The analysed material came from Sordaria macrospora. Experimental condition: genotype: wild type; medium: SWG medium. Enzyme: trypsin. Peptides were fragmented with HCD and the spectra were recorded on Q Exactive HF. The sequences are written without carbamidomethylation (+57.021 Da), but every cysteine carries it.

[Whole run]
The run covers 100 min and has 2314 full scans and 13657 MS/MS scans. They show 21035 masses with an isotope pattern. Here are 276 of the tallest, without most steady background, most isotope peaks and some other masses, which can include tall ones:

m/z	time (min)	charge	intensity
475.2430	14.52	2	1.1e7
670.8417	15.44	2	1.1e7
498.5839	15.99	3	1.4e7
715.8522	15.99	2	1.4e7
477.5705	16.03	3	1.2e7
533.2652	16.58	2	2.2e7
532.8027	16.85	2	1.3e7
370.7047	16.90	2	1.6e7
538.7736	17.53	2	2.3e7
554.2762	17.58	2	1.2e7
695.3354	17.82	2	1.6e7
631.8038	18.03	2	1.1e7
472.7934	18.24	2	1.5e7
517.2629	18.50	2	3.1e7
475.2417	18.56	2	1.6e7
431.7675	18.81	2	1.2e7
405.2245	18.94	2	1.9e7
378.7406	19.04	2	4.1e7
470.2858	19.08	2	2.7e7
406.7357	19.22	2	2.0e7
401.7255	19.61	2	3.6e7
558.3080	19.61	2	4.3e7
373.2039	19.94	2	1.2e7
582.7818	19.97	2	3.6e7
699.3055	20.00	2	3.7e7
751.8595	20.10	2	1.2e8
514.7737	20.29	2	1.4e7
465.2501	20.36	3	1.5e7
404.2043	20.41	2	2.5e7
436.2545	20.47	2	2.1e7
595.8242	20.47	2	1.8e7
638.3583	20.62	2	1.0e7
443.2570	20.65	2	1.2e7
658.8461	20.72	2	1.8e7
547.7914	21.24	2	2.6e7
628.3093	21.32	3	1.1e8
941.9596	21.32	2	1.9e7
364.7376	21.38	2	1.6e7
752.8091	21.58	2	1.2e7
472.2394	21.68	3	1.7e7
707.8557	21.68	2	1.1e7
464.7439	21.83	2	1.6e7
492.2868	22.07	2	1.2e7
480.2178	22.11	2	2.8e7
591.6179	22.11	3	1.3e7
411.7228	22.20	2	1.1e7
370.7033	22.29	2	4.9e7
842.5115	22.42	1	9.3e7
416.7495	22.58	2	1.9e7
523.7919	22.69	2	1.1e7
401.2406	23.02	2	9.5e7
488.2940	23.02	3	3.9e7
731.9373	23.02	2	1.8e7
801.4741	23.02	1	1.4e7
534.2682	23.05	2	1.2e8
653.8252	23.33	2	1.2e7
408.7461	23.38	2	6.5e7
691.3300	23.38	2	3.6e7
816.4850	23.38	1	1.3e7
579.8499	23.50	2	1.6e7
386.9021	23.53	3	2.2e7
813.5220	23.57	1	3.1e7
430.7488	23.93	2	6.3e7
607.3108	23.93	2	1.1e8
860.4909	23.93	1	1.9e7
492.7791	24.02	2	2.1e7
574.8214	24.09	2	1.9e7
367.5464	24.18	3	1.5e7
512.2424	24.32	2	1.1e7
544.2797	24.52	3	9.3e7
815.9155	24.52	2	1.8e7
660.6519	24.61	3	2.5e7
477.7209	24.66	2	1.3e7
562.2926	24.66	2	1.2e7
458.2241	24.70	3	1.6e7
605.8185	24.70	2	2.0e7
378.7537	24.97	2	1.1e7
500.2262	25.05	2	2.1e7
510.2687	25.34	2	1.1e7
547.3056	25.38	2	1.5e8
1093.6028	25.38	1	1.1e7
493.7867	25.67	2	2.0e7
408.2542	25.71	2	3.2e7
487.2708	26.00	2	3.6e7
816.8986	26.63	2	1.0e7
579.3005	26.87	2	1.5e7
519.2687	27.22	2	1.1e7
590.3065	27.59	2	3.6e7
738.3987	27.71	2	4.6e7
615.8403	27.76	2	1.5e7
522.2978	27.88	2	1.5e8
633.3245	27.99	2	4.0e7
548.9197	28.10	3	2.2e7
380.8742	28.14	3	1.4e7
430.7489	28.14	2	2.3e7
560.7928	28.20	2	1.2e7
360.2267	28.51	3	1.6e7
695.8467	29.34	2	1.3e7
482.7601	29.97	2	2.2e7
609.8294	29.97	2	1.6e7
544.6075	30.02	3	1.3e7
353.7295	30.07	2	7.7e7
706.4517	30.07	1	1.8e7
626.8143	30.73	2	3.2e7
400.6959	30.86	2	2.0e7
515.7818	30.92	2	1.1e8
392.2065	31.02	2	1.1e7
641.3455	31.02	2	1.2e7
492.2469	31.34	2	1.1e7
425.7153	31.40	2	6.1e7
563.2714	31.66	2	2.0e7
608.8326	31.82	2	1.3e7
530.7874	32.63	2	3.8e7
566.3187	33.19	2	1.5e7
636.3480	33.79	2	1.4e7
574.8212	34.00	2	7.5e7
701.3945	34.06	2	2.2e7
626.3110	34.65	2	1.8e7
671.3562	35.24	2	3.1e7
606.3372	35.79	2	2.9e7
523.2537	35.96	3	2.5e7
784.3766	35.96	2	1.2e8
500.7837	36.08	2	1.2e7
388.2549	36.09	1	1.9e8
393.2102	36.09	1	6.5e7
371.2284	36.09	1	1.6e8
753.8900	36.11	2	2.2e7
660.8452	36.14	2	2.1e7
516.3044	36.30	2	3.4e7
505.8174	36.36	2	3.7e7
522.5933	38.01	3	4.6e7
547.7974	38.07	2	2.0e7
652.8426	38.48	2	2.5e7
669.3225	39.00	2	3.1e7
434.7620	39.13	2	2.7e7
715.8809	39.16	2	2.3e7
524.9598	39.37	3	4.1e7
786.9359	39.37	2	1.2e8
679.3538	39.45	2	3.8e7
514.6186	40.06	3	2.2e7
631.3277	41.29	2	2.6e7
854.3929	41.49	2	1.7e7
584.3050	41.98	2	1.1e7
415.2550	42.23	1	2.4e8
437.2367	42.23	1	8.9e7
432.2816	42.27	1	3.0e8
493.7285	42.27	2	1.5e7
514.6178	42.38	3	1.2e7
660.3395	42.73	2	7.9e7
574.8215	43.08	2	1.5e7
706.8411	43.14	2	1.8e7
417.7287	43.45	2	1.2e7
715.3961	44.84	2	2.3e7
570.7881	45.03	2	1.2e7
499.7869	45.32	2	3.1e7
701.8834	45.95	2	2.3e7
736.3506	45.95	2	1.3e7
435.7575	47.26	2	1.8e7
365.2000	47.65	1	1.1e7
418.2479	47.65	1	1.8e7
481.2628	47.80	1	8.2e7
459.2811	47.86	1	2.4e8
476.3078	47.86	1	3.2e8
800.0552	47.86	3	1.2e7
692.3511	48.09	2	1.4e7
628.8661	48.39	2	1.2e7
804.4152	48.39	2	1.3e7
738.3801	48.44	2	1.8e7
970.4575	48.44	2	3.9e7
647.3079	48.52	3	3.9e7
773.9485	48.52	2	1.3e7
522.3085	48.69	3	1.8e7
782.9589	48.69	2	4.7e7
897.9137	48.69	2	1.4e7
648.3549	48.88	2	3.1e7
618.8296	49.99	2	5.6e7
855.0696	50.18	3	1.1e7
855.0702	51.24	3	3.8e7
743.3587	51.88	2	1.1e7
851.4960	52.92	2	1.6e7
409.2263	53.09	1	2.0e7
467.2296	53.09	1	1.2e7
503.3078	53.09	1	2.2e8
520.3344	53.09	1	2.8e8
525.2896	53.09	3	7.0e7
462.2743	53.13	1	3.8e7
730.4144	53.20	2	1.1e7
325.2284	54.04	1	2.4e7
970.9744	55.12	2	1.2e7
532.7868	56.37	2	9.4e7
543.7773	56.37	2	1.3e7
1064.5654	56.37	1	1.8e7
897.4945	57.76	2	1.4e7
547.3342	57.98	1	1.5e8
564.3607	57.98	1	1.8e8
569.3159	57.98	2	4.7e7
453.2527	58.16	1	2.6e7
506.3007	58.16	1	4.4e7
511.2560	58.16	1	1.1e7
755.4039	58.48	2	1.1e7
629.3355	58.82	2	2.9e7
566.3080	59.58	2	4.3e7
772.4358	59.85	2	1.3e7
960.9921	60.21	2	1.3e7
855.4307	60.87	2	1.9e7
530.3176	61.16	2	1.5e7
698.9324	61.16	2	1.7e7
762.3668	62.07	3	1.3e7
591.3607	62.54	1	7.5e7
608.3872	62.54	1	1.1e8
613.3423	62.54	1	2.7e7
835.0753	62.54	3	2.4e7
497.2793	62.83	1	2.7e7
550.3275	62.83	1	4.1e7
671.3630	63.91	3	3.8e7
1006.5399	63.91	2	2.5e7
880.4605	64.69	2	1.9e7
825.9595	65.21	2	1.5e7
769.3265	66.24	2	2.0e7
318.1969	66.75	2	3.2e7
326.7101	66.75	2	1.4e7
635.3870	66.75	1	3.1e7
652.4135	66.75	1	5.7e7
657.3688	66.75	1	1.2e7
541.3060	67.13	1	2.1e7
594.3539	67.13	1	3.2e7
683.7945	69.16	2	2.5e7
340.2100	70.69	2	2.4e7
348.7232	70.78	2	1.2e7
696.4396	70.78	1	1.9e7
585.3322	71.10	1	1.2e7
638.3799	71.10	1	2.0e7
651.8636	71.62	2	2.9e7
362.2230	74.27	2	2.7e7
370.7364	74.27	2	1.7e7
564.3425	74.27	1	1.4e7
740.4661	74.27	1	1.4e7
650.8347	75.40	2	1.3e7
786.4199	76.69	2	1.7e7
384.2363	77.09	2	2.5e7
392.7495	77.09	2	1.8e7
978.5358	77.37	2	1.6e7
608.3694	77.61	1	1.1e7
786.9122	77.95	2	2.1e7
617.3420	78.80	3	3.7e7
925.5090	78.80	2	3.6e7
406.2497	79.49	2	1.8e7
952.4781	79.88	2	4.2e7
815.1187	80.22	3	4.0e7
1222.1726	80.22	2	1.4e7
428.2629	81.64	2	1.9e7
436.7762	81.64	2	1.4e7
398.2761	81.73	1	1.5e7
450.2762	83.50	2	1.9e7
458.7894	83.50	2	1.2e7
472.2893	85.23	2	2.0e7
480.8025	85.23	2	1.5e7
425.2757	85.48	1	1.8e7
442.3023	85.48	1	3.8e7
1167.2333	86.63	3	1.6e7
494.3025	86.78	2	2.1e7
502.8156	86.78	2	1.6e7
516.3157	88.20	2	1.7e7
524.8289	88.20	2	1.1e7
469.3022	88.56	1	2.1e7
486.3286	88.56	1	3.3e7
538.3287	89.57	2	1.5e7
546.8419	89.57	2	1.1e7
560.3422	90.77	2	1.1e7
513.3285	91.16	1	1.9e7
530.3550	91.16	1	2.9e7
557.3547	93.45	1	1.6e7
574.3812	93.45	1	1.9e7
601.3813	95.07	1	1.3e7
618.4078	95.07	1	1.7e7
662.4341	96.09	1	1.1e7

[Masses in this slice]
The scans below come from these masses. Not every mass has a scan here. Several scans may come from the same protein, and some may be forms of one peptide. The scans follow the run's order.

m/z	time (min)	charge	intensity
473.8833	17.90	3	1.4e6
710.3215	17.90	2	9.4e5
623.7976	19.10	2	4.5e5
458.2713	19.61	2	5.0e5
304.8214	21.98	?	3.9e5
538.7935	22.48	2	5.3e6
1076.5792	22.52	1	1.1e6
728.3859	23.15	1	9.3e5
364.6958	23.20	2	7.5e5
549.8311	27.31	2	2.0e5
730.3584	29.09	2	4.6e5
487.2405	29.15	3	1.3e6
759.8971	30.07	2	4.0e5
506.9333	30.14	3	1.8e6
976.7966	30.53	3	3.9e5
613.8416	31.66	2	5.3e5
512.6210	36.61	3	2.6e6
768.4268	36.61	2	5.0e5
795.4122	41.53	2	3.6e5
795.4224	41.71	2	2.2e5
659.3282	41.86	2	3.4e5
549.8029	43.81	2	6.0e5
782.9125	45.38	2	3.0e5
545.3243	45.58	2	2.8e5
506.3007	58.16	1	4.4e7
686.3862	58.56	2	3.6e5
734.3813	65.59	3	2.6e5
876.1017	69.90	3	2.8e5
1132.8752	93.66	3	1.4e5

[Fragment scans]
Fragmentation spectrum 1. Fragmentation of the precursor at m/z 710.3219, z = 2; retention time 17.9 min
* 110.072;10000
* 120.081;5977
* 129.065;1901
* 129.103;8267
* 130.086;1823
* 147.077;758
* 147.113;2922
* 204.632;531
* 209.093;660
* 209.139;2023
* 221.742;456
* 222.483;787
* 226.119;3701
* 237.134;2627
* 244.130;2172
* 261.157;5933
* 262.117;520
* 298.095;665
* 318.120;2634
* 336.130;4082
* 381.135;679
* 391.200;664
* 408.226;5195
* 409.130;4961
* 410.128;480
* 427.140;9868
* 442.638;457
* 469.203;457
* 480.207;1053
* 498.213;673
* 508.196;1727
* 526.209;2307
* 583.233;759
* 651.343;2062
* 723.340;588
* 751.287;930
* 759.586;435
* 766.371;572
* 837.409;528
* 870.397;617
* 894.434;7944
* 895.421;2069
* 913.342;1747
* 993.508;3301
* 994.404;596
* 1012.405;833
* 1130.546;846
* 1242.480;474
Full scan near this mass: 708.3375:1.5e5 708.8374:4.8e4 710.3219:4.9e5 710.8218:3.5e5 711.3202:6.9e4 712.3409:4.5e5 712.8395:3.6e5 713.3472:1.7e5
Annotated peaks: 110.072 [imm(H)] | 120.081 [imm(F)] | 129.065 [int(GA)] | 129.103 [y1-H2O+] | 130.086 [y1-NH3+] | 147.113 [y1+] | 209.139 [int(HV-CO)] | 237.134 [int(HV)] | 244.130 [y2-NH3+] | 261.157 [y2+] | 262.117 [int(FN)] | 298.095 [int(CH)] | 391.200 [y3-NH3+] | 408.226 [y3+] | 409.130 [b3-H2O+] | 427.140 [b3+] | 498.213 [a4+] | 508.196 [b4-H2O+] | 526.209 [b4+] | 583.233 [b5+] | 651.343 [y6+] | 751.287 [b7-H2O+] | 766.371 [y7+] | 837.409 [y8+] | 894.434 [y9+] | 913.342 [b9+] | 993.508 [y10+] | 994.404 [b10-H2O+] | 1012.405 [b10+] | 1130.546 [y11+]
Proposed peptide: ECHVGADGSVFNK (prob. 99%)

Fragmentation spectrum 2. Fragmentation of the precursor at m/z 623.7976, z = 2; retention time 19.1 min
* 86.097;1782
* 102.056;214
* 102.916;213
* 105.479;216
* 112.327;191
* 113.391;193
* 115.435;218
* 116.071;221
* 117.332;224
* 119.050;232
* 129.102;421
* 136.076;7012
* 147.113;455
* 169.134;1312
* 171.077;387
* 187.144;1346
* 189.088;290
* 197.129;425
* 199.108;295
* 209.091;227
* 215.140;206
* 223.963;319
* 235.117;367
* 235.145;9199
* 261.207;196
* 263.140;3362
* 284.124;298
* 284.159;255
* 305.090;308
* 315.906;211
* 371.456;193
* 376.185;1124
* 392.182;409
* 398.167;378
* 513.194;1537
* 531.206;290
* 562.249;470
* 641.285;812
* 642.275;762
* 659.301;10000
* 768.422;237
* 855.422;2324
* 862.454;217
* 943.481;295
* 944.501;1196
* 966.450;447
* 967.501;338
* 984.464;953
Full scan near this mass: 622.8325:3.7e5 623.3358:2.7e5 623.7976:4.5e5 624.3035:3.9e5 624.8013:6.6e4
Annotated peaks: 102.056 [imm(E)] | 129.102 [y1-H2O+] | 136.076 [imm(Y)] | 147.113 [y1+] | 169.134 [int(PV-CO)] | 197.129 [int(PV)] | 235.145 [a2+] | 263.140 [b2+] | 284.124 [int(PGE)] | 376.185 [y3+] | 392.182 [b3+] | 398.167 [int(PGEN)] | 513.194 [int(PGEND)] | 562.249 [y5+] | 641.285 [y6-H2O+] | 642.275 [y6-NH3+] | 659.301 [y6+] | 855.422 [y8+] | 966.450 [y9-H2O+] | 984.464 [y9+]
Proposed peptide: YVEPVPGENDK (prob. 90%)

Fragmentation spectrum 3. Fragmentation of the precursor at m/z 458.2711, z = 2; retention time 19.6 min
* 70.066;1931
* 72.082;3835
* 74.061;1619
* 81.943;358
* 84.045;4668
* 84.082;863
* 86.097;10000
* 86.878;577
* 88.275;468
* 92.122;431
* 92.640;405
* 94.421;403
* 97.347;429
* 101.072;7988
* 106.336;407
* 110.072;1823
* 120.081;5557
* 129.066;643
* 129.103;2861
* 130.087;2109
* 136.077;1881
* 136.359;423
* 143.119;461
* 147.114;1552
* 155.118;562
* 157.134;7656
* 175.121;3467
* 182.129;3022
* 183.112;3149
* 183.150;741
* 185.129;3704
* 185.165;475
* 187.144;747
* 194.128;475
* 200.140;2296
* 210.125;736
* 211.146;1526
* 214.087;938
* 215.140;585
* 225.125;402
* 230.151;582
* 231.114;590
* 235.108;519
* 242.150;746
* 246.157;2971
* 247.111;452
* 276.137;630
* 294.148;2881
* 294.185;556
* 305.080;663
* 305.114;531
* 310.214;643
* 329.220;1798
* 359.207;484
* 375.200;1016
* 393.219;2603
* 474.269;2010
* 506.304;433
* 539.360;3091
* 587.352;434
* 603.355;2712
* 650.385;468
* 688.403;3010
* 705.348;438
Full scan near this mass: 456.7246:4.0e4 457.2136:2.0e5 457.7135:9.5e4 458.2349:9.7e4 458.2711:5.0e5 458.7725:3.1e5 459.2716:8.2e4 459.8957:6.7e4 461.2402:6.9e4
Annotated peaks: 72.082 [imm(V)] | 74.061 [imm(T)] | 84.045 [imm(E-H2O)] | 86.097 [imm(L/I)] | 101.072 [a1+] | 175.121 [y1+] | 200.140 [a2+] | 210.125 [b2-H2O+] | 246.157 [y2+] | 294.185 [y5++] | 375.200 [y3+] | 474.269 [y4+] | 587.352 [y5+] | 688.403 [y6+]
Proposed peptide: QVTLVEAR (prob. 99%)

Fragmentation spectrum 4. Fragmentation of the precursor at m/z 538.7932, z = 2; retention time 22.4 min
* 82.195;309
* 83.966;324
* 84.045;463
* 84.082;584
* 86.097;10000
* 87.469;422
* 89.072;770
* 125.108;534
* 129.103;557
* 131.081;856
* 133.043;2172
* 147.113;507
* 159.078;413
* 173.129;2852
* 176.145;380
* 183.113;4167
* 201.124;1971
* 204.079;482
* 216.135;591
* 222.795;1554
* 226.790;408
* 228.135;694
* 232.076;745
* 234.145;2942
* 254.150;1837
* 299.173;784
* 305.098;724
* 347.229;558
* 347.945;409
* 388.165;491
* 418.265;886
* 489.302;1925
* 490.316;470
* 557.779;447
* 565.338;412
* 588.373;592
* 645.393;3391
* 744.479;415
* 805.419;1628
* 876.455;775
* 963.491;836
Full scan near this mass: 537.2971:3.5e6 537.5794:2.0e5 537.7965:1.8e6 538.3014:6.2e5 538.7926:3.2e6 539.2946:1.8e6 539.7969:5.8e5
Annotated peaks: 84.082 [imm(K-NH3)] | 86.097 [imm(L/I)] | 129.103 [y1-H2O+] | 131.081 [int(SA-CO)] | 133.043 [imm(C(cam))] | 147.113 [y1+] | 159.078 [int(SA)] | 173.129 [a2+] | 183.113 [b2-H2O+] | 201.124 [b2+] | 204.079 [int(AC-CO)] | 216.135 [y2-H2O+] | 228.135 [int(GVA)] | 232.076 [int(AC)] | 234.145 [y2+] | 254.150 [b3-H2O+] | 299.173 [int(GVAA)] | 347.229 [y3+] | 388.165 [int(ACGV)] | 418.265 [y4+] | 489.302 [y5+] | 588.373 [y6+] | 645.393 [y7+] | 805.419 [y8+] | 876.455 [y9+] | 963.491 [y10+]
Proposed peptide: LSACGVAAISK (prob. 99%)

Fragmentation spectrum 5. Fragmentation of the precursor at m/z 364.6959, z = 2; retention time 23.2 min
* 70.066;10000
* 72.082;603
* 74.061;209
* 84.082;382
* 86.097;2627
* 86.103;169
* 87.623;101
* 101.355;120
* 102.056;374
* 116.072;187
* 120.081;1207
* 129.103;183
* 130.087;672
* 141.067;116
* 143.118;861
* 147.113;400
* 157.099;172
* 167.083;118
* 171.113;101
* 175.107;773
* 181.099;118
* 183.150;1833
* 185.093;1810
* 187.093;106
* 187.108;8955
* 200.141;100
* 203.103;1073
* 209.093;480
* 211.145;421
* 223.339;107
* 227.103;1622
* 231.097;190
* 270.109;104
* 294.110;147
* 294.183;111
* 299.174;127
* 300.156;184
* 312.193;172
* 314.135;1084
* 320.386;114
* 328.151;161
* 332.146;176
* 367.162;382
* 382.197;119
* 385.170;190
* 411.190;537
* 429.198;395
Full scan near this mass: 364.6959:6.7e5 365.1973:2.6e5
Annotated peaks: 70.066 [imm(P)] | 74.061 [a1+] | 86.097 [imm(L/I)] | 102.056 [imm(E)] | 175.107 [a2+] | 183.150 [int(PL-CO)] | 185.093 [b2-H2O+] | 187.108 [y2+] | 203.103 [b2+] | 209.093 [int(EP-H2O)] | 211.145 [int(PL)] | 227.103 [int(EP)] | 231.097 [int(TE)] | 314.135 [b3-H2O+] | 328.151 [int(TEP)] | 332.146 [b3+] | 411.190 [b4-H2O+] | 429.198 [b4+]
Proposed peptide: TTEPLPA (prob. 95%)

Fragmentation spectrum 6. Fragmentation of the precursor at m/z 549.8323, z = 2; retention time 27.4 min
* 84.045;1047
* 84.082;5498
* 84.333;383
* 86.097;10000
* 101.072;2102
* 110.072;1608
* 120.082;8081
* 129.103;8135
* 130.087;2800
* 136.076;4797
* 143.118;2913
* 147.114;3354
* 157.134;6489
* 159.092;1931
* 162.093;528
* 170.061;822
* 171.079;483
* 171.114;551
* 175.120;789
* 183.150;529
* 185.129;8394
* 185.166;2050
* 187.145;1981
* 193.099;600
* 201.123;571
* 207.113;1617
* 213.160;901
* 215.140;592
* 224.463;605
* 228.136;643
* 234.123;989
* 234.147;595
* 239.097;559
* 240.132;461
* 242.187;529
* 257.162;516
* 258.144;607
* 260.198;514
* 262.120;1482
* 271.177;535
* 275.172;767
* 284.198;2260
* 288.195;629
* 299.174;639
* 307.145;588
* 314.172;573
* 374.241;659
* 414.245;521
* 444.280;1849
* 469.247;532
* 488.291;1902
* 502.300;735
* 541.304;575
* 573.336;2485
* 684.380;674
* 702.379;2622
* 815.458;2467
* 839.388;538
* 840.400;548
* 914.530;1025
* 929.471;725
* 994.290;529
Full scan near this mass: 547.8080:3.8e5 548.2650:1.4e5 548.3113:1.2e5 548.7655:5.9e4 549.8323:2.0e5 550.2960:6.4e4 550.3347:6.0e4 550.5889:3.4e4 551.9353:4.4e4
Annotated peaks: 84.045 [imm(E-H2O)] | 84.082 [imm(K-NH3)] | 86.097 [imm(L/I)] | 101.072 [imm(Q)] | 129.103 [y1-H2O+] | 130.087 [y1-NH3+] | 143.118 [int(AV-CO)] | 147.114 [y1+] | 157.134 [a2+] | 171.114 [int(AV)] | 185.129 [b2+] | 185.166 [int(LV-CO)] | 213.160 [int(LV)] | 228.136 [int(VQ)] | 257.162 [y2-H2O+] | 258.144 [y2-NH3+] | 275.172 [y2+] | 284.198 [b3+] | 299.174 [int(AVQ)] | 314.172 [int(LEA)] | 374.241 [y3+] | 502.300 [y5+] | 573.336 [y6+] | 702.379 [y7+] | 815.458 [y8+] | 914.530 [y9+]
Proposed peptide: ALVLEAGAVQK (prob. 99%)

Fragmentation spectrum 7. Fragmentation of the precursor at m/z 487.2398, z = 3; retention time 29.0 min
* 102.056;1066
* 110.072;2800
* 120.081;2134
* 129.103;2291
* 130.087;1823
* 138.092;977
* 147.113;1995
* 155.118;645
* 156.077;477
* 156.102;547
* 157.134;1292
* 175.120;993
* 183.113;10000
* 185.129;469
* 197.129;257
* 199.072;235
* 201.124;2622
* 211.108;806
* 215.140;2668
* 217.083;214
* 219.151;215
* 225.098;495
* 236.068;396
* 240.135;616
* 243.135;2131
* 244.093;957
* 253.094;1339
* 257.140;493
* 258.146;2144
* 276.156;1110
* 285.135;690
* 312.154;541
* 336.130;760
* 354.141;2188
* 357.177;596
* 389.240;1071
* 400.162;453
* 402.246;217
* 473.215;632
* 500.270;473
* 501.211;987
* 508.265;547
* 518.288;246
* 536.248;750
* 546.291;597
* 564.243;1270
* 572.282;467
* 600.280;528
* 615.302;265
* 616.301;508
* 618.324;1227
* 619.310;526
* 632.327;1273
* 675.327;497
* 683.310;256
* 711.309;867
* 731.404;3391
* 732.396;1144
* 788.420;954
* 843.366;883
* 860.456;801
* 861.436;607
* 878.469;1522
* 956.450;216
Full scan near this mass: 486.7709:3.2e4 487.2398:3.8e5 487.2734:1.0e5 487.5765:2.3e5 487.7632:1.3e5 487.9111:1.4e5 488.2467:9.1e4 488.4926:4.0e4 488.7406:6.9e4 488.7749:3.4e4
Annotated peaks: 102.056 [a1+] | 110.072 [imm(H)] | 120.081 [imm(F)] | 129.103 [y1-H2O+] | 130.087 [y1-NH3+] | 147.113 [y1+] | 199.072 [int(TD-H2O)] | 201.124 [a2+] | 211.108 [b2-H2O+] | 215.140 [int(EL-CO)] | 217.083 [int(TD)] | 225.098 [int(DH-CO)] | 243.135 [int(EL)] | 244.093 [int(NE)] | 253.094 [int(DH)] | 257.140 [int(HF-CO)] | 258.146 [y2-H2O+] | 276.156 [y2+] | 285.135 [int(HF)] | 312.154 [b3-H2O+] | 336.130 [int(TDH-H2O)] | 354.141 [int(TDH)] | 357.177 [int(NEL)] | 389.240 [y3+] | 400.162 [int(DHF)] | 500.270 [y4-H2O+] | 501.211 [int(TDHF)] | 508.265 [y8++] | 518.288 [y4+] | 536.248 [b9++] | 564.243 [b5-H2O+] | 615.302 [y5-NH3+] | 616.301 [y10++] | 632.327 [y5+] | 711.309 [b6-H2O+] | 731.404 [y6+] | 860.456 [y7-H2O+] | 861.436 [y7-NH3+] | 878.469 [y7+]
Proposed peptide: EVTDHFVNELEK (prob. 99%)

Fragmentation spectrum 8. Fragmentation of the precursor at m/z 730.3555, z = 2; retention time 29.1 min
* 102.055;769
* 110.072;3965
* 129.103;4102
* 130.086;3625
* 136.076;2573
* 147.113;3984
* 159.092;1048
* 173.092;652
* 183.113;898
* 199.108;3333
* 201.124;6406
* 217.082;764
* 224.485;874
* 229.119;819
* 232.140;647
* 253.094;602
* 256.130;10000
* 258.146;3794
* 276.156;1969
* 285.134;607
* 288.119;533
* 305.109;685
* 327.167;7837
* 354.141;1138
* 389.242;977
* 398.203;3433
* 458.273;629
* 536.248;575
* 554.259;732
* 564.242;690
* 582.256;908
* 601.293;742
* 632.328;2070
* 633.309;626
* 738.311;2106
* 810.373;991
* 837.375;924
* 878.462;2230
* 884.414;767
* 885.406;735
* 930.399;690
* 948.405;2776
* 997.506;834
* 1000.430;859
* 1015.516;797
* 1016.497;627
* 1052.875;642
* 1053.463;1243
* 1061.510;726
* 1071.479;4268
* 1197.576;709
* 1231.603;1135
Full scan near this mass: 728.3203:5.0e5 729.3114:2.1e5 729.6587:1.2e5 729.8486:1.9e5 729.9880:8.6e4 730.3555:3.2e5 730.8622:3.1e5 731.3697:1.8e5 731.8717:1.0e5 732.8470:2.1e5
The same neutral mass as scan 7, in a different charge state and at about the same time. The peaks in common include scan 7's b9++, y1+, y2+, y3+, y5+ and y7+.
Annotated peaks: 102.055 [a1+] | 110.072 [imm(H)] | 129.103 [y1-H2O+] | 130.086 [y1-NH3+] | 147.113 [y1+] | 201.124 [a2+] | 217.082 [int(TD)] | 229.119 [b2+] | 253.094 [int(DH)] | 258.146 [y2-H2O+] | 276.156 [y2+] | 285.134 [int(HF)] | 354.141 [int(TDH)] | 389.242 [y3+] | 536.248 [b9++] | 554.259 [a5+] | 564.242 [b5-H2O+] | 582.256 [b5+] | 632.328 [y5+] | 810.373 [b7-H2O+] | 878.462 [y7+] | 997.506 [y8-H2O+] | 1015.516 [y8+] | 1053.463 [b9-H2O+] | 1071.479 [b9+] | 1231.603 [y10+]
Proposed peptide: EVTDHFVNELEK (prob. 99%)

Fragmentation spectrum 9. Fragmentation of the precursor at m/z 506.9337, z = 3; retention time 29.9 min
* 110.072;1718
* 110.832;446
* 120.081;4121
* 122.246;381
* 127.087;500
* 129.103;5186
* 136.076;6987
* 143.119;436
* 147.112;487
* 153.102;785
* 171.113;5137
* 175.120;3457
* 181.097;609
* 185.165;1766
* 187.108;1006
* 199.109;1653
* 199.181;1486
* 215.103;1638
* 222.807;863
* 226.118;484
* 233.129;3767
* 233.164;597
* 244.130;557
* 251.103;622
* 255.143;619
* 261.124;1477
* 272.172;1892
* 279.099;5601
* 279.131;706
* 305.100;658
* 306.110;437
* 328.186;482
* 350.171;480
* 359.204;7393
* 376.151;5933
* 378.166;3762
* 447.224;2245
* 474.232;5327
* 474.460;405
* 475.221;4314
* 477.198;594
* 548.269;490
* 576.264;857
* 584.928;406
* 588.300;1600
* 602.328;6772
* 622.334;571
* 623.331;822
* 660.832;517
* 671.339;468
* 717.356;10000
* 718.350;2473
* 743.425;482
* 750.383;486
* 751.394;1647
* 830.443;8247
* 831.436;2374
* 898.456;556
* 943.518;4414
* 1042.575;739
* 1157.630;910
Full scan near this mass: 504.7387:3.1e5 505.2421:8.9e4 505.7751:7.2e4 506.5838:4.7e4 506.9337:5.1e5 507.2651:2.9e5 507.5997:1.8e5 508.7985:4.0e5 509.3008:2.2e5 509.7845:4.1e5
Annotated peaks: 136.076 [imm(Y)] | 171.113 [a2+] | 175.120 [y1+] | 181.097 [b2-H2O+] | 187.108 [int(DV-CO)] | 199.109 [b2+] | 215.103 [int(DV)] | 233.129 [int(PY-CO)] | 244.130 [int(DK)] | 251.103 [int(YD-CO)] | 255.143 [y2-NH3+] | 261.124 [int(PY)] | 272.172 [y2+] | 279.099 [int(YD)] | 328.186 [int(DVI)] | 350.171 [y6-H2O++] | 359.204 [y3+] | 376.151 [int(PYD)] | 378.166 [int(YDV)] | 474.232 [y4+] | 475.221 [int(PYDV)] | 477.198 [b4+] | 548.269 [a5+] | 576.264 [b5+] | 588.300 [int(PYDVI)] | 602.328 [y5+] | 660.832 [y11++] | 671.339 [b6-H2O+] | 717.356 [y6+] | 830.443 [y7+] | 943.518 [y8+] | 1042.575 [y9+] | 1157.630 [y10+]
Proposed peptide: TPYDVIIDKDSPR (prob. 99%)

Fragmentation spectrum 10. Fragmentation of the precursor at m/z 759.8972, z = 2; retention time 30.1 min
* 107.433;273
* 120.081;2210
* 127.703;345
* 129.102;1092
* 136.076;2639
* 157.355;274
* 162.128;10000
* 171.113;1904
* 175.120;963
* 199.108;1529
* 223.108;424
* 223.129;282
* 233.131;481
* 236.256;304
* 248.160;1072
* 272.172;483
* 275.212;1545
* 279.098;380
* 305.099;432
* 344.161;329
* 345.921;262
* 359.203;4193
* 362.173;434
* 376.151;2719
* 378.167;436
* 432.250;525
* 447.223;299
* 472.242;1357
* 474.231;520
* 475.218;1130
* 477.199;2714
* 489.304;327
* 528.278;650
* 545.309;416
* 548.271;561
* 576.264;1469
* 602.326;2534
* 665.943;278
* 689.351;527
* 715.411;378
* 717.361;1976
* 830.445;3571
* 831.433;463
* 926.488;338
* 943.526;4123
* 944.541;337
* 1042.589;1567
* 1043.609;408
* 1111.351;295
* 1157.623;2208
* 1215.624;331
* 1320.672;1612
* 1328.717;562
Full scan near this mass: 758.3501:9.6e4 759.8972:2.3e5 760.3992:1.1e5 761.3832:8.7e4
Same neutral mass as scan 9, in a different charge state and at about the same time. The peaks in common include scan 9's y3+, y4+, y5+, y6+, y7+, y8+, y9+ and y10+.
Annotated peaks: 136.076 [imm(Y)] | 171.113 [a2+] | 175.120 [y1+] | 199.108 [b2+] | 272.172 [y2+] | 279.098 [int(YD)] | 344.161 [b3-H2O+] | 359.203 [y3+] | 362.173 [b3+] | 376.151 [int(PYD)] | 378.167 [int(YDV)] | 472.242 [int(IDKD)] | 474.231 [y4+] | 475.218 [int(PYDV)] | 477.199 [b4+] | 548.271 [a5+] | 576.264 [b5+] | 602.326 [y5+] | 689.351 [b6+] | 717.361 [y6+] | 830.445 [y7+] | 926.488 [y8-NH3+] | 943.526 [y8+] | 1042.589 [y9+] | 1157.623 [y10+] | 1320.672 [y11+]
Proposed peptide: TPYDVIIDKDSPR (prob. 99%)

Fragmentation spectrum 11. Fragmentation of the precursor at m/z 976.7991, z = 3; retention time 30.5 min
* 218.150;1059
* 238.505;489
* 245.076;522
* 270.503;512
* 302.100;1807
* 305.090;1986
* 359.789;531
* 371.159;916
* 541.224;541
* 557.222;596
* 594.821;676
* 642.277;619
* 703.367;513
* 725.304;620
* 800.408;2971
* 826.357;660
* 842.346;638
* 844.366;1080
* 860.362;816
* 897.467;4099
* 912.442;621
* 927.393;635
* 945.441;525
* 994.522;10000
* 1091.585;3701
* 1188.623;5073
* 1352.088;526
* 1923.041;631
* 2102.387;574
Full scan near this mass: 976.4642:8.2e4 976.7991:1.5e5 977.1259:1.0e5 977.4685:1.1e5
Annotated peaks: 218.150 [y2+] | 245.076 [b2+] | 302.100 [b3+] | 371.159 [int(PSAD)] | 557.222 [b6-H2O+] | 594.821 [y12++] | 703.367 [y7+] | 800.408 [y8+] | 860.362 [b9-H2O+] | 897.467 [y9+] | 994.522 [y10+] | 1091.585 [y11+] | 1188.623 [y12+]
Proposed peptide: DEGATTTTTPSADSTTTTPPPPPPSATEAK with an M+1 precursor (prob. 90%)

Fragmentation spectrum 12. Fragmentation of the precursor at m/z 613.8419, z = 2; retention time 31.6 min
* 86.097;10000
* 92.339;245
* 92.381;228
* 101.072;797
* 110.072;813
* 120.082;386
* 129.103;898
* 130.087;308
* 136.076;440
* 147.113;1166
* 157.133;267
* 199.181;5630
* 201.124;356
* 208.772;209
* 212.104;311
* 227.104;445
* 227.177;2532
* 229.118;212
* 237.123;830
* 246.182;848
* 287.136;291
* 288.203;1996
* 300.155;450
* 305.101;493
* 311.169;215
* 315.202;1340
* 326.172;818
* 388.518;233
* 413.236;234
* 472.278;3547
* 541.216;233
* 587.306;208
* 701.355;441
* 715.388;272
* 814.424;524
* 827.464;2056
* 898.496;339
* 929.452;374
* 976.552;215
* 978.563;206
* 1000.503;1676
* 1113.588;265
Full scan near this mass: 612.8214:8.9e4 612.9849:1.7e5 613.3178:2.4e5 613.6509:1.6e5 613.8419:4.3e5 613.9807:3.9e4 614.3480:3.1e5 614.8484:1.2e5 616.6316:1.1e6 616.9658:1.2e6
Annotated peaks: 86.097 [imm(L/I)] | 129.103 [y1-H2O+] | 130.087 [y1-NH3+] | 147.113 [y1+] | 199.181 [a2+] | 201.124 [int(DI-CO)] | 227.104 [int(PE)] | 227.177 [b2+] | 229.118 [int(DI)] | 246.182 [y2+] | 300.155 [int(LAD)] | 326.172 [int(PEV)] | 413.236 [b4+] | 472.278 [y4+] | 587.306 [y5+] | 701.355 [y6+] | 814.424 [y7+] | 929.452 [y8+] | 1000.503 [y9+] | 1113.588 [y10+]
Proposed peptide: ILADINDPEVK (prob. 90%)

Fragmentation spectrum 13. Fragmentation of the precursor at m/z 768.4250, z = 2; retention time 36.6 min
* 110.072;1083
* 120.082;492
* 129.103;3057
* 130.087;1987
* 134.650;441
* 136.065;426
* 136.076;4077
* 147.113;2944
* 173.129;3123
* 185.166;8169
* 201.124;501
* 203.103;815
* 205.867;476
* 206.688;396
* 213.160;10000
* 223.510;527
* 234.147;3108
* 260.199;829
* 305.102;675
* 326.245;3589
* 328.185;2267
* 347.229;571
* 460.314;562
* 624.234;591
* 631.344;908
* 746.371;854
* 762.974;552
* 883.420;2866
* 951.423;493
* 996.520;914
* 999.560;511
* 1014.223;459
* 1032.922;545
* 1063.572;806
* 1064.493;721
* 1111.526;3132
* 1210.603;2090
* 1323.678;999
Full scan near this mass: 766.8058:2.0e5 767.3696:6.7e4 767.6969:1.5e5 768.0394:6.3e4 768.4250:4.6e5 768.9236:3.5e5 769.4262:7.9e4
Annotated peaks: 110.072 [imm(H)] | 129.103 [y1-H2O+] | 130.087 [y1-NH3+] | 147.113 [y1+] | 185.166 [a2+] | 213.160 [b2+] | 260.199 [y2+] | 326.245 [b3+] | 328.185 [int(LVD)] | 631.344 [y5+] | 746.371 [y6+] | 883.420 [y7+] | 996.520 [y8+] | 1111.526 [y9+] | 1210.603 [y10+] | 1323.678 [y11+]
Proposed peptide: LVLVDLHDNQEIK (prob. 99%)

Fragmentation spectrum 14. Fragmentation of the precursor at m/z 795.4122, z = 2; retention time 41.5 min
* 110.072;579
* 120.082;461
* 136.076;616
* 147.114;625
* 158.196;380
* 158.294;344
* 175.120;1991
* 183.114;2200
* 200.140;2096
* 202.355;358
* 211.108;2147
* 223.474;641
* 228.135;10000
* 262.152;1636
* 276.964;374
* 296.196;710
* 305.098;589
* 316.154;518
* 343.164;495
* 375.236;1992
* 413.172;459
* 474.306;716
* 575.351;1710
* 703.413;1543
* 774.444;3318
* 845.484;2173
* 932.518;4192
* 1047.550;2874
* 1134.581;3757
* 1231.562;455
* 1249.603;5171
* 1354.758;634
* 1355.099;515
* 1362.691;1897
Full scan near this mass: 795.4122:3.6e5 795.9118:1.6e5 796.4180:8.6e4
Annotated peaks: 175.120 [y1+] | 200.140 [a2+] | 211.108 [b2-NH3+] | 228.135 [b2+] | 262.152 [y2+] | 316.154 [int(LDS)] | 343.164 [int(NLD)] | 375.236 [y3+] | 474.306 [y4+] | 575.351 [y5+] | 703.413 [y6+] | 774.444 [y7+] | 845.484 [y8+] | 932.518 [y9+] | 1047.550 [y10+] | 1134.581 [y11+] | 1249.603 [y12+] | 1362.691 [y13+]
Proposed peptide: LNLDSDSAAQTVLSR (prob. 99%)

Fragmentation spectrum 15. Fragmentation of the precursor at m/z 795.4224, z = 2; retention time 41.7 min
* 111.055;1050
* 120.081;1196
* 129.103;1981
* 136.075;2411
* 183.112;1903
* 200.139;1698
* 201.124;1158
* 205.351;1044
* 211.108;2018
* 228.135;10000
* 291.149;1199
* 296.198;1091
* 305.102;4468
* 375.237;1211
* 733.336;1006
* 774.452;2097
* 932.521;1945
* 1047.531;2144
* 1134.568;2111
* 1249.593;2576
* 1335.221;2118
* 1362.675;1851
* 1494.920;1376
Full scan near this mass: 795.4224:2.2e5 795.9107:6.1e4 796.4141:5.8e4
The same precursor as scan 14 and at about the same time. Recurring here: that scan's b2+, y3+, y7+, y9+, y10+, y11+, y12+ and y13+.
Annotated peaks: 183.112 [int(TV-H2O)] | 200.139 [a2+] | 201.124 [int(TV)] | 211.108 [b2-NH3+] | 228.135 [b2+] | 375.237 [y3+] | 774.452 [y7+] | 932.521 [y9+] | 1047.531 [y10+] | 1134.568 [y11+] | 1249.593 [y12+] | 1362.675 [y13+]
Proposed peptide: LNLDSDSAAQTVLSR (prob. 90%)

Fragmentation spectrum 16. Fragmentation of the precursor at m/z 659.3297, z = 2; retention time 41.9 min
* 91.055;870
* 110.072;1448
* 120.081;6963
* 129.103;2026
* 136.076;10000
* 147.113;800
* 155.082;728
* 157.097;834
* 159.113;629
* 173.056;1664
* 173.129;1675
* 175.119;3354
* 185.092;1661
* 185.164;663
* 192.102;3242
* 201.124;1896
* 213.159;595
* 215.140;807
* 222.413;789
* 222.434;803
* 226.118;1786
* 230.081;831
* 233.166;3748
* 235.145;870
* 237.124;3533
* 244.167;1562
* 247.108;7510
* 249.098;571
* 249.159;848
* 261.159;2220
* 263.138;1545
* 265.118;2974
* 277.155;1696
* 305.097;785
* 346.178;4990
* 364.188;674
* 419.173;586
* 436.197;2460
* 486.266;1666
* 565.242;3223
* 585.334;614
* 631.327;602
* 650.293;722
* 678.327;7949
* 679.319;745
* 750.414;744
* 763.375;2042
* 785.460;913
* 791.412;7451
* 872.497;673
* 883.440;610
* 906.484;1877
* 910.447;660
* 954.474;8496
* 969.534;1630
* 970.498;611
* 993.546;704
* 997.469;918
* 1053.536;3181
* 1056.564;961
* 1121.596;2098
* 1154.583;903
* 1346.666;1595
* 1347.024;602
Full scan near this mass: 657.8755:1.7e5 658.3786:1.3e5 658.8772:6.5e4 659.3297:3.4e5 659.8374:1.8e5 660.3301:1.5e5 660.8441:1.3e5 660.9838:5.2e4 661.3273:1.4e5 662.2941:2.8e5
Annotated peaks: 136.076 [imm(Y)] | 173.129 [int(TV-CO)] | 175.119 [y1+] | 201.124 [int(TV)] | 235.145 [int(VY-CO)] | 237.124 [a2+] | 247.108 [b2-H2O+] | 249.159 [int(YL-CO)] | 263.138 [int(VY)] | 265.118 [b2+] | 277.155 [int(YL)] | 346.178 [b3-H2O+] | 364.188 [b3+] | 419.173 [y3-NH3+] | 436.197 [y3+] | 565.242 [y4+] | 678.327 [y5+] | 791.412 [y6+] | 954.474 [y7+] | 1053.536 [y8+] | 1154.583 [y9+]
Proposed peptide: YTVYLIETCR (prob. 99%)

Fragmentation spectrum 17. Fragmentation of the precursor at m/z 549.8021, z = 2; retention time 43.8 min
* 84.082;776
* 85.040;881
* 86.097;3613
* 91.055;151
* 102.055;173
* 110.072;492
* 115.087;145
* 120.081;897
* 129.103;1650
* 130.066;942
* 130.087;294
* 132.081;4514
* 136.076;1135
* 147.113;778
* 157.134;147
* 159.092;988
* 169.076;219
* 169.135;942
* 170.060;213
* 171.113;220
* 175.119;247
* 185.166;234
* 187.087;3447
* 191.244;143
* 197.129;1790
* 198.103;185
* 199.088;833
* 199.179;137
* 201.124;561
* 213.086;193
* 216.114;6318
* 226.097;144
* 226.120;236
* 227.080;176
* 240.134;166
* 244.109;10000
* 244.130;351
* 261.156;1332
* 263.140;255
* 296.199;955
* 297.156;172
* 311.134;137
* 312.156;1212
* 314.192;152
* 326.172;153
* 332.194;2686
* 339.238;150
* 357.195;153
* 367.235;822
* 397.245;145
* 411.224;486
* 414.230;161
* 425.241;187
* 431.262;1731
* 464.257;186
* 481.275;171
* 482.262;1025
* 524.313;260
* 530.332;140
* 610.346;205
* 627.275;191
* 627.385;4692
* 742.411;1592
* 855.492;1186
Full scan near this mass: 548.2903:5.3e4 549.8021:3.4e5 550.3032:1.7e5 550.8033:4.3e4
Annotated peaks: 84.082 [imm(K-NH3)] | 86.097 [imm(L/I)] | 129.103 [y1-H2O+] | 130.087 [y1-NH3+] | 147.113 [y1+] | 159.092 [imm(W)] | 169.135 [int(PV-CO)] | 171.113 [int(VA)] | 197.129 [int(PV)] | 213.086 [int(DP)] | 216.114 [a2+] | 226.097 [b2-H2O+] | 244.109 [b2+] | 244.130 [y2-NH3+] | 261.156 [y2+] | 296.199 [int(PVV)] | 312.156 [int(DPV)] | 314.192 [y6++] | 326.172 [int(LDP)] | 332.194 [y3+] | 357.195 [b3+] | 367.235 [int(PVVA)] | 411.224 [int(DPVV)] | 425.241 [int(LDPV)] | 431.262 [y4+] | 481.275 [int(PVVAN)] | 530.332 [y5+] | 627.385 [y6+] | 742.411 [y7+] | 855.492 [y8+]
Proposed peptide: GWLDPVVANK (prob. 99%)

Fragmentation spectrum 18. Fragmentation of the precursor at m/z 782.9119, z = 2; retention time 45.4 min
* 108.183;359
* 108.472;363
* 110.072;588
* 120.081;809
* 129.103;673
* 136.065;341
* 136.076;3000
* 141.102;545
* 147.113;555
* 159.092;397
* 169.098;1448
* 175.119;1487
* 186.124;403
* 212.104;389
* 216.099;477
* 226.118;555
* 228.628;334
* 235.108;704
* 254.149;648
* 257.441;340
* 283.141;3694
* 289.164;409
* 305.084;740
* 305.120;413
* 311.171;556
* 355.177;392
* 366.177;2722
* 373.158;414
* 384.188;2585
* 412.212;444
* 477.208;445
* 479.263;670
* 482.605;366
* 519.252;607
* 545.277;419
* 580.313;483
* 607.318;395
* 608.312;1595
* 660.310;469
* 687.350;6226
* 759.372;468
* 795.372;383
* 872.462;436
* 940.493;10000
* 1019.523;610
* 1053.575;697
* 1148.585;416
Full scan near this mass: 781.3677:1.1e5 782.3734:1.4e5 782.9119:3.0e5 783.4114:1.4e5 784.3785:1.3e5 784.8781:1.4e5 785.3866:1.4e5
Annotated peaks: 129.103 [y1-H2O+] | 141.102 [int(AP-CO)] | 147.113 [y1+] | 159.092 [imm(W)] | 169.098 [int(AP)] | 216.099 [int(NT)] | 226.118 [b3+] | 254.149 [int(PGV)] | 283.141 [int(PAN)] | 355.177 [int(PAW)] | 384.188 [int(PANT)] | 519.252 [y4+] | 607.318 [b7-H2O+] | 608.312 [b7-NH3+] | 687.350 [y6+] | 940.493 [y9+] | 1053.575 [y10+]
Proposed peptide: GAPANTIPGVPAWGEK (prob. 90%)

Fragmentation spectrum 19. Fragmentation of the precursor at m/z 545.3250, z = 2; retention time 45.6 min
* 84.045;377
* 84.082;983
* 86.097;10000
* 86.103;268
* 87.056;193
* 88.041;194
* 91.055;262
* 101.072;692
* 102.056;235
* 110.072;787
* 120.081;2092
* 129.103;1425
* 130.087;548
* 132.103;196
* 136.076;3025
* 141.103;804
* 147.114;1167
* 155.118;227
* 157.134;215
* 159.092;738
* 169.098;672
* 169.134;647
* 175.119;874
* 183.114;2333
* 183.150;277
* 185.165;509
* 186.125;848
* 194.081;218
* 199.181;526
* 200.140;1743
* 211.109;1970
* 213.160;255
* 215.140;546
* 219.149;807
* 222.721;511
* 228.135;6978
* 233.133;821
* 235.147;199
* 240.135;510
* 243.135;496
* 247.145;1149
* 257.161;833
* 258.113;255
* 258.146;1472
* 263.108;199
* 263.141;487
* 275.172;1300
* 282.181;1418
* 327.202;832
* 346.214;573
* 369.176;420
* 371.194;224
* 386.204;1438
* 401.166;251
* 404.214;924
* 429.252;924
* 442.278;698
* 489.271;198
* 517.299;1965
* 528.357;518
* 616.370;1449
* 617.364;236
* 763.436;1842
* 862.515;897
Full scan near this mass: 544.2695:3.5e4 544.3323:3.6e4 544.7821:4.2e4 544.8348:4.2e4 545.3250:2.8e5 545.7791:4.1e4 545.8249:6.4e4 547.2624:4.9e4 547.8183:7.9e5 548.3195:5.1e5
Annotated peaks: 84.045 [imm(E-H2O)] | 84.082 [imm(K-NH3)] | 86.097 [imm(L/I)] | 87.056 [imm(N)] | 101.072 [imm(Q)] | 102.056 [imm(E)] | 120.081 [imm(F)] | 129.103 [y1-H2O+] | 130.087 [y1-NH3+] | 147.114 [y1+] | 185.165 [int(VL-CO)] | 200.140 [a2+] | 211.109 [b2-NH3+] | 213.160 [int(VL)] | 215.140 [int(LE-CO)] | 219.149 [int(VF-CO)] | 228.135 [b2+] | 243.135 [int(LE)] | 247.145 [int(VF)] | 257.161 [y2-H2O+] | 258.146 [y2-NH3+] | 275.172 [y2+] | 327.202 [b3+] | 346.214 [int(VFV)] | 371.194 [int(LEQ)] | 386.204 [y3-H2O+] | 404.214 [y3+] | 489.271 [int(FVLE)] | 517.299 [y4+] | 616.370 [y5+] | 763.436 [y6+] | 862.515 [y7+]
Proposed peptide: LNVFVLEQK (prob. 90%)

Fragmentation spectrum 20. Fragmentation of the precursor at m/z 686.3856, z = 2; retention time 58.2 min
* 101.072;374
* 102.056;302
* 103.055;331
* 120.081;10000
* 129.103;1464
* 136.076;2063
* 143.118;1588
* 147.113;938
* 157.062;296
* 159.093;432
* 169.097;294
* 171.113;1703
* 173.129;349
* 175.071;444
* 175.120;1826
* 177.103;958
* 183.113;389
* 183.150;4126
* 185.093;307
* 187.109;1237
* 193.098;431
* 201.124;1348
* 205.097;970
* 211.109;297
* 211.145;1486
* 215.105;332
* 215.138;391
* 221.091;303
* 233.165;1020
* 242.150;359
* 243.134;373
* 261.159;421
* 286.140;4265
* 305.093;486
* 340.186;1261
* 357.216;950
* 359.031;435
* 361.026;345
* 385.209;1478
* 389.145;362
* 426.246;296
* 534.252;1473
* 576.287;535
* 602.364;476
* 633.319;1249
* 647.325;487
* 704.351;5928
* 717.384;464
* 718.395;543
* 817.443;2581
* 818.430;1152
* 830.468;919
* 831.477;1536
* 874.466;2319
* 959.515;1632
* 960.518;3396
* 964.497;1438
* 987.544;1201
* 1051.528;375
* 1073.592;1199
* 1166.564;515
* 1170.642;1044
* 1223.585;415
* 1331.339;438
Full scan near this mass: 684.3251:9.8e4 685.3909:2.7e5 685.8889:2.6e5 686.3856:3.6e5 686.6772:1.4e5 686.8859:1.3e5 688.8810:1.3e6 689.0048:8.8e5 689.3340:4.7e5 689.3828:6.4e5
Annotated peaks: 102.056 [imm(E)] | 129.103 [y1-H2O+] | 143.118 [a2+] | 147.113 [y1+] | 171.113 [b2+] | 242.150 [int(GLA)] | 286.140 [b3+] | 357.216 [a4+] | 385.209 [b4+] | 534.252 [y5+] | 633.319 [y6+] | 704.351 [y7+] | 817.443 [y8+] | 874.466 [y9+] | 987.544 [y10+]
Proposed peptide: GLDVLGLAVGNESK (prob. 90%)

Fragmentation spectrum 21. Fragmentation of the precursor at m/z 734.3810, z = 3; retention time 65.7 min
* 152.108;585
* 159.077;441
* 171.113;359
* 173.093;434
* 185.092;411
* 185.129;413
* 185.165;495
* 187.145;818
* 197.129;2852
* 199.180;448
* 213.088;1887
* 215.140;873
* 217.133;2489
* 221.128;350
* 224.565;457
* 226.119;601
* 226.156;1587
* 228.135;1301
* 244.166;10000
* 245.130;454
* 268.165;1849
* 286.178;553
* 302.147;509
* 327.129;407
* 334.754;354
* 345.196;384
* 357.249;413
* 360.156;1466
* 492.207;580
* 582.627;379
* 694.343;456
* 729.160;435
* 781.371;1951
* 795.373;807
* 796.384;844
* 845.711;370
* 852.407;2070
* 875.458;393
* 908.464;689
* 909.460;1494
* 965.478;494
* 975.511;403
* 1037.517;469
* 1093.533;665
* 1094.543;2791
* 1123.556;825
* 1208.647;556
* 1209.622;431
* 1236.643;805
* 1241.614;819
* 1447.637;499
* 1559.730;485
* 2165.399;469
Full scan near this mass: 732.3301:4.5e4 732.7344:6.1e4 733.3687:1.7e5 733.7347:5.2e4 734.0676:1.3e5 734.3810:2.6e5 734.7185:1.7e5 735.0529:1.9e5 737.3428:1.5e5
Annotated peaks: 159.077 [int(TG)] | 173.093 [int(TA)] | 185.092 [int(DP-CO)] | 185.129 [int(AL)] | 187.145 [a2+] | 197.129 [b2-H2O+] | 213.088 [int(DP)] | 215.140 [b2+] | 226.156 [y2-H2O+] | 228.135 [int(IN)] | 244.166 [y2+] | 268.165 [b3-H2O+] | 286.178 [b3+] | 694.343 [y6+] | 781.371 [y7+] | 852.407 [y8+] | 965.478 [b9+] | 1123.556 [b11+] | 1208.647 [a12+] | 1236.643 [b12+]
Proposed peptide: LTALINDTTGTLIASAYTDPK with a sodium ion in place of a proton (+21.982 Da); the site is not settled (prob. 40%)

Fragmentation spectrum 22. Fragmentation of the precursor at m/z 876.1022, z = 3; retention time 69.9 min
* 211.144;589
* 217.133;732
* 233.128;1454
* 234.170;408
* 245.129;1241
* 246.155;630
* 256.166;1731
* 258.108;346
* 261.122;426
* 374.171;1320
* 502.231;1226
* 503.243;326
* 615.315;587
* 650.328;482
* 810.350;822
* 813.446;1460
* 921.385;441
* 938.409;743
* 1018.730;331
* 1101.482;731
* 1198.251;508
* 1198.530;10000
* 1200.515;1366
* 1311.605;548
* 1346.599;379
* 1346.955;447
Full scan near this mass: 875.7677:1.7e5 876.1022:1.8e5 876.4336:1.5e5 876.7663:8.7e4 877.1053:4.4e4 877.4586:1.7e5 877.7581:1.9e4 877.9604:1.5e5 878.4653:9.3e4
Annotated peaks: 211.144 [int(LP)] | 217.133 [int(PF-CO)] | 233.128 [int(PY-CO)] | 245.129 [int(PF)] | 246.155 [y2+] | 256.166 [b3+] | 258.108 [int(EQ)] | 261.122 [int(PY)] | 374.171 [int(PFE)] | 502.231 [int(PFEQ)] | 615.315 [int(PFEQL)] | 650.328 [y5+] | 810.350 [y6+] | 813.446 [b9+] | 921.385 [y7-NH3+] | 938.409 [y7+] | 1101.482 [y8+] | 1198.530 [y9+] | 1311.605 [y10+]
Proposed peptide: AALATTGNLPFEQLPYQCFQEAR with an M+1 precursor (prob. 90%)

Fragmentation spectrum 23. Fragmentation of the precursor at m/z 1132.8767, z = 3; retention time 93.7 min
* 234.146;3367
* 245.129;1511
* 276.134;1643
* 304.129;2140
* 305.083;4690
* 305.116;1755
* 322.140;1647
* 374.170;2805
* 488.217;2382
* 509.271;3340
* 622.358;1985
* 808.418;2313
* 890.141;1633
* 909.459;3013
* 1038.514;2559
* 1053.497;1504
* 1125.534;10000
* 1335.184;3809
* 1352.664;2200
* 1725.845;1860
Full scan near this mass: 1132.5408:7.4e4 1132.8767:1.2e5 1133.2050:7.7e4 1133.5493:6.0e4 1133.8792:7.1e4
Annotated peaks: 234.146 [y2+] | 245.129 [int(PF)] | 276.134 [int(FQ)] | 304.129 [b3-H2O+] | 322.140 [b3+] | 374.170 [int(PFE)] | 488.217 [int(PFEN)] | 509.271 [y4+] | 622.358 [y5+] | 808.418 [y7+] | 909.459 [y8+] | 1038.514 [y9+] | 1053.497 [b10-H2O+] | 1125.534 [y10+] | 1352.664 [y12+] | 1725.845 [y15+]
Proposed peptide: AYSLDSSFLSLIEEDPFENLSETADLFQSK with an M+1 precursor (prob. 90%)

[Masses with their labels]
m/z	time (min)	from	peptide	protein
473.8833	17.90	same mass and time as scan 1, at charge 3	ECHVGADGSVFNK	Phosphotransferase (A0A8S8ZJH6)
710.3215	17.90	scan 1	ECHVGADGSVFNK	Phosphotransferase (A0A8S8ZJH6)
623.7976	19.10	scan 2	YVEPVPGENDK	CRAL-TRIO domain-containing protein (A0A8S8ZZF9)
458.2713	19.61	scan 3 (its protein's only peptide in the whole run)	QVTLVEAR	Rieske domain-containing protein (A0A8S8ZZE5) (rests on one peptide)
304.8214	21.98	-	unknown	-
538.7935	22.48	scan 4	LSACGVAAISK	Phosphotransferase (A0A8S8ZJH6)
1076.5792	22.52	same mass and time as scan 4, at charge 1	LSACGVAAISK	Phosphotransferase (A0A8S8ZJH6)
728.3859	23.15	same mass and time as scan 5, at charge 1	TTEPLPA	Phosphotransferase (A0A8S8ZJH6)
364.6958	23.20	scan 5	TTEPLPA	Phosphotransferase (A0A8S8ZJH6)
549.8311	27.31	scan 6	ALVLEAGAVQK	Vacuolar protein 8 (A0A8S8ZXH0)
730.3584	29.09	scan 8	EVTDHFVNELEK	Phosphotransferase (A0A8S8ZJH6)
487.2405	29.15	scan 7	EVTDHFVNELEK	Phosphotransferase (A0A8S8ZJH6)
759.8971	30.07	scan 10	TPYDVIIDKDSPR	Phosphotransferase (A0A8S8ZJH6)
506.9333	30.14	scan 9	TPYDVIIDKDSPR	Phosphotransferase (A0A8S8ZJH6)
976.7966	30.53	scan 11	DEGATTTTTPSADSTTTTPPPPPPSATEAK with an M+1 precursor	Large ribosomal subunit protein mL38 (A0A8S8ZZZ6)
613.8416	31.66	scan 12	ILADINDPEVK	Large ribosomal subunit protein mL38 (A0A8S8ZZZ6)
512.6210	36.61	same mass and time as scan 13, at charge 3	LVLVDLHDNQEIK	Phosphotransferase (A0A8S8ZJH6)
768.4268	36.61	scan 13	LVLVDLHDNQEIK	Phosphotransferase (A0A8S8ZJH6)
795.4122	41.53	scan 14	LNLDSDSAAQTVLSR	Uncharacterized protein (A0A8S8ZWL5)
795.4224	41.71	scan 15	LNLDSDSAAQTVLSR	Uncharacterized protein (A0A8S8ZWL5)
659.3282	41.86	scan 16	YTVYLIETCR	CRAL-TRIO domain-containing protein (A0A8S8ZZF9)
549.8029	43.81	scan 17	GWLDPVVANK	CRAL-TRIO domain-containing protein (A0A8S8ZZF9)
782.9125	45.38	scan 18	GAPANTIPGVPAWGEK	Uncharacterized protein (A0A8S8ZWL5)
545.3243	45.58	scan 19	LNVFVLEQK	Large ribosomal subunit protein mL38 (A0A8S8ZZZ6)
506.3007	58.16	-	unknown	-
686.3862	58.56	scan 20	GLDVLGLAVGNESK	Uncharacterized protein (A0A8S8ZWL5)
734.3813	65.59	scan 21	LTALINDTTGTLIASAYTDPK with a sodium ion in place of a proton (+21.982 Da) (unlocalised) (only a guess)	Phosphotransferase (A0A8S8ZJH6), if the peptide is right
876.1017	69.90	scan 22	AALATTGNLPFEQLPYQCFQEAR with an M+1 precursor	Large ribosomal subunit protein mL38 (A0A8S8ZZZ6)
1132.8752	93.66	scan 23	AYSLDSSFLSLIEEDPFENLSETADLFQSK with an M+1 precursor	Phosphotransferase (A0A8S8ZJH6)

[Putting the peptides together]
- Scans 1, 4, 5, 7, 8, 9, 10, 13 and 23: 7 peptides of Phosphotransferase (SMACR_05818, A0A8S8ZJH6). These scans cover residues 73-84, 311-323, 344-356, 369-398, 425-435, 441-453 and 523-529 of its 529 residues. Scan 21 may belong here too.
- Scans 2, 16 and 17: 3 peptides of CRAL-TRIO domain-containing protein (SMACR_05913, A0A8S8ZZF9). These scans cover residues 414-423, 488-497 and 530-540 of its 652 residues.
- Scans 11, 12, 19 and 22: 4 peptides of Large ribosomal subunit protein mL38 (SMACR_07044, A0A8S8ZZZ6). These scans cover residues 46-75, 96-118, 173-183 and 343-351 of its 451 residues.
- Scans 14, 15, 18 and 20: 3 peptides of Uncharacterized protein (SMACR_05305, A0A8S8ZWL5). These scans cover residues 173-187, 215-230 and 359-372 of its 470 residues.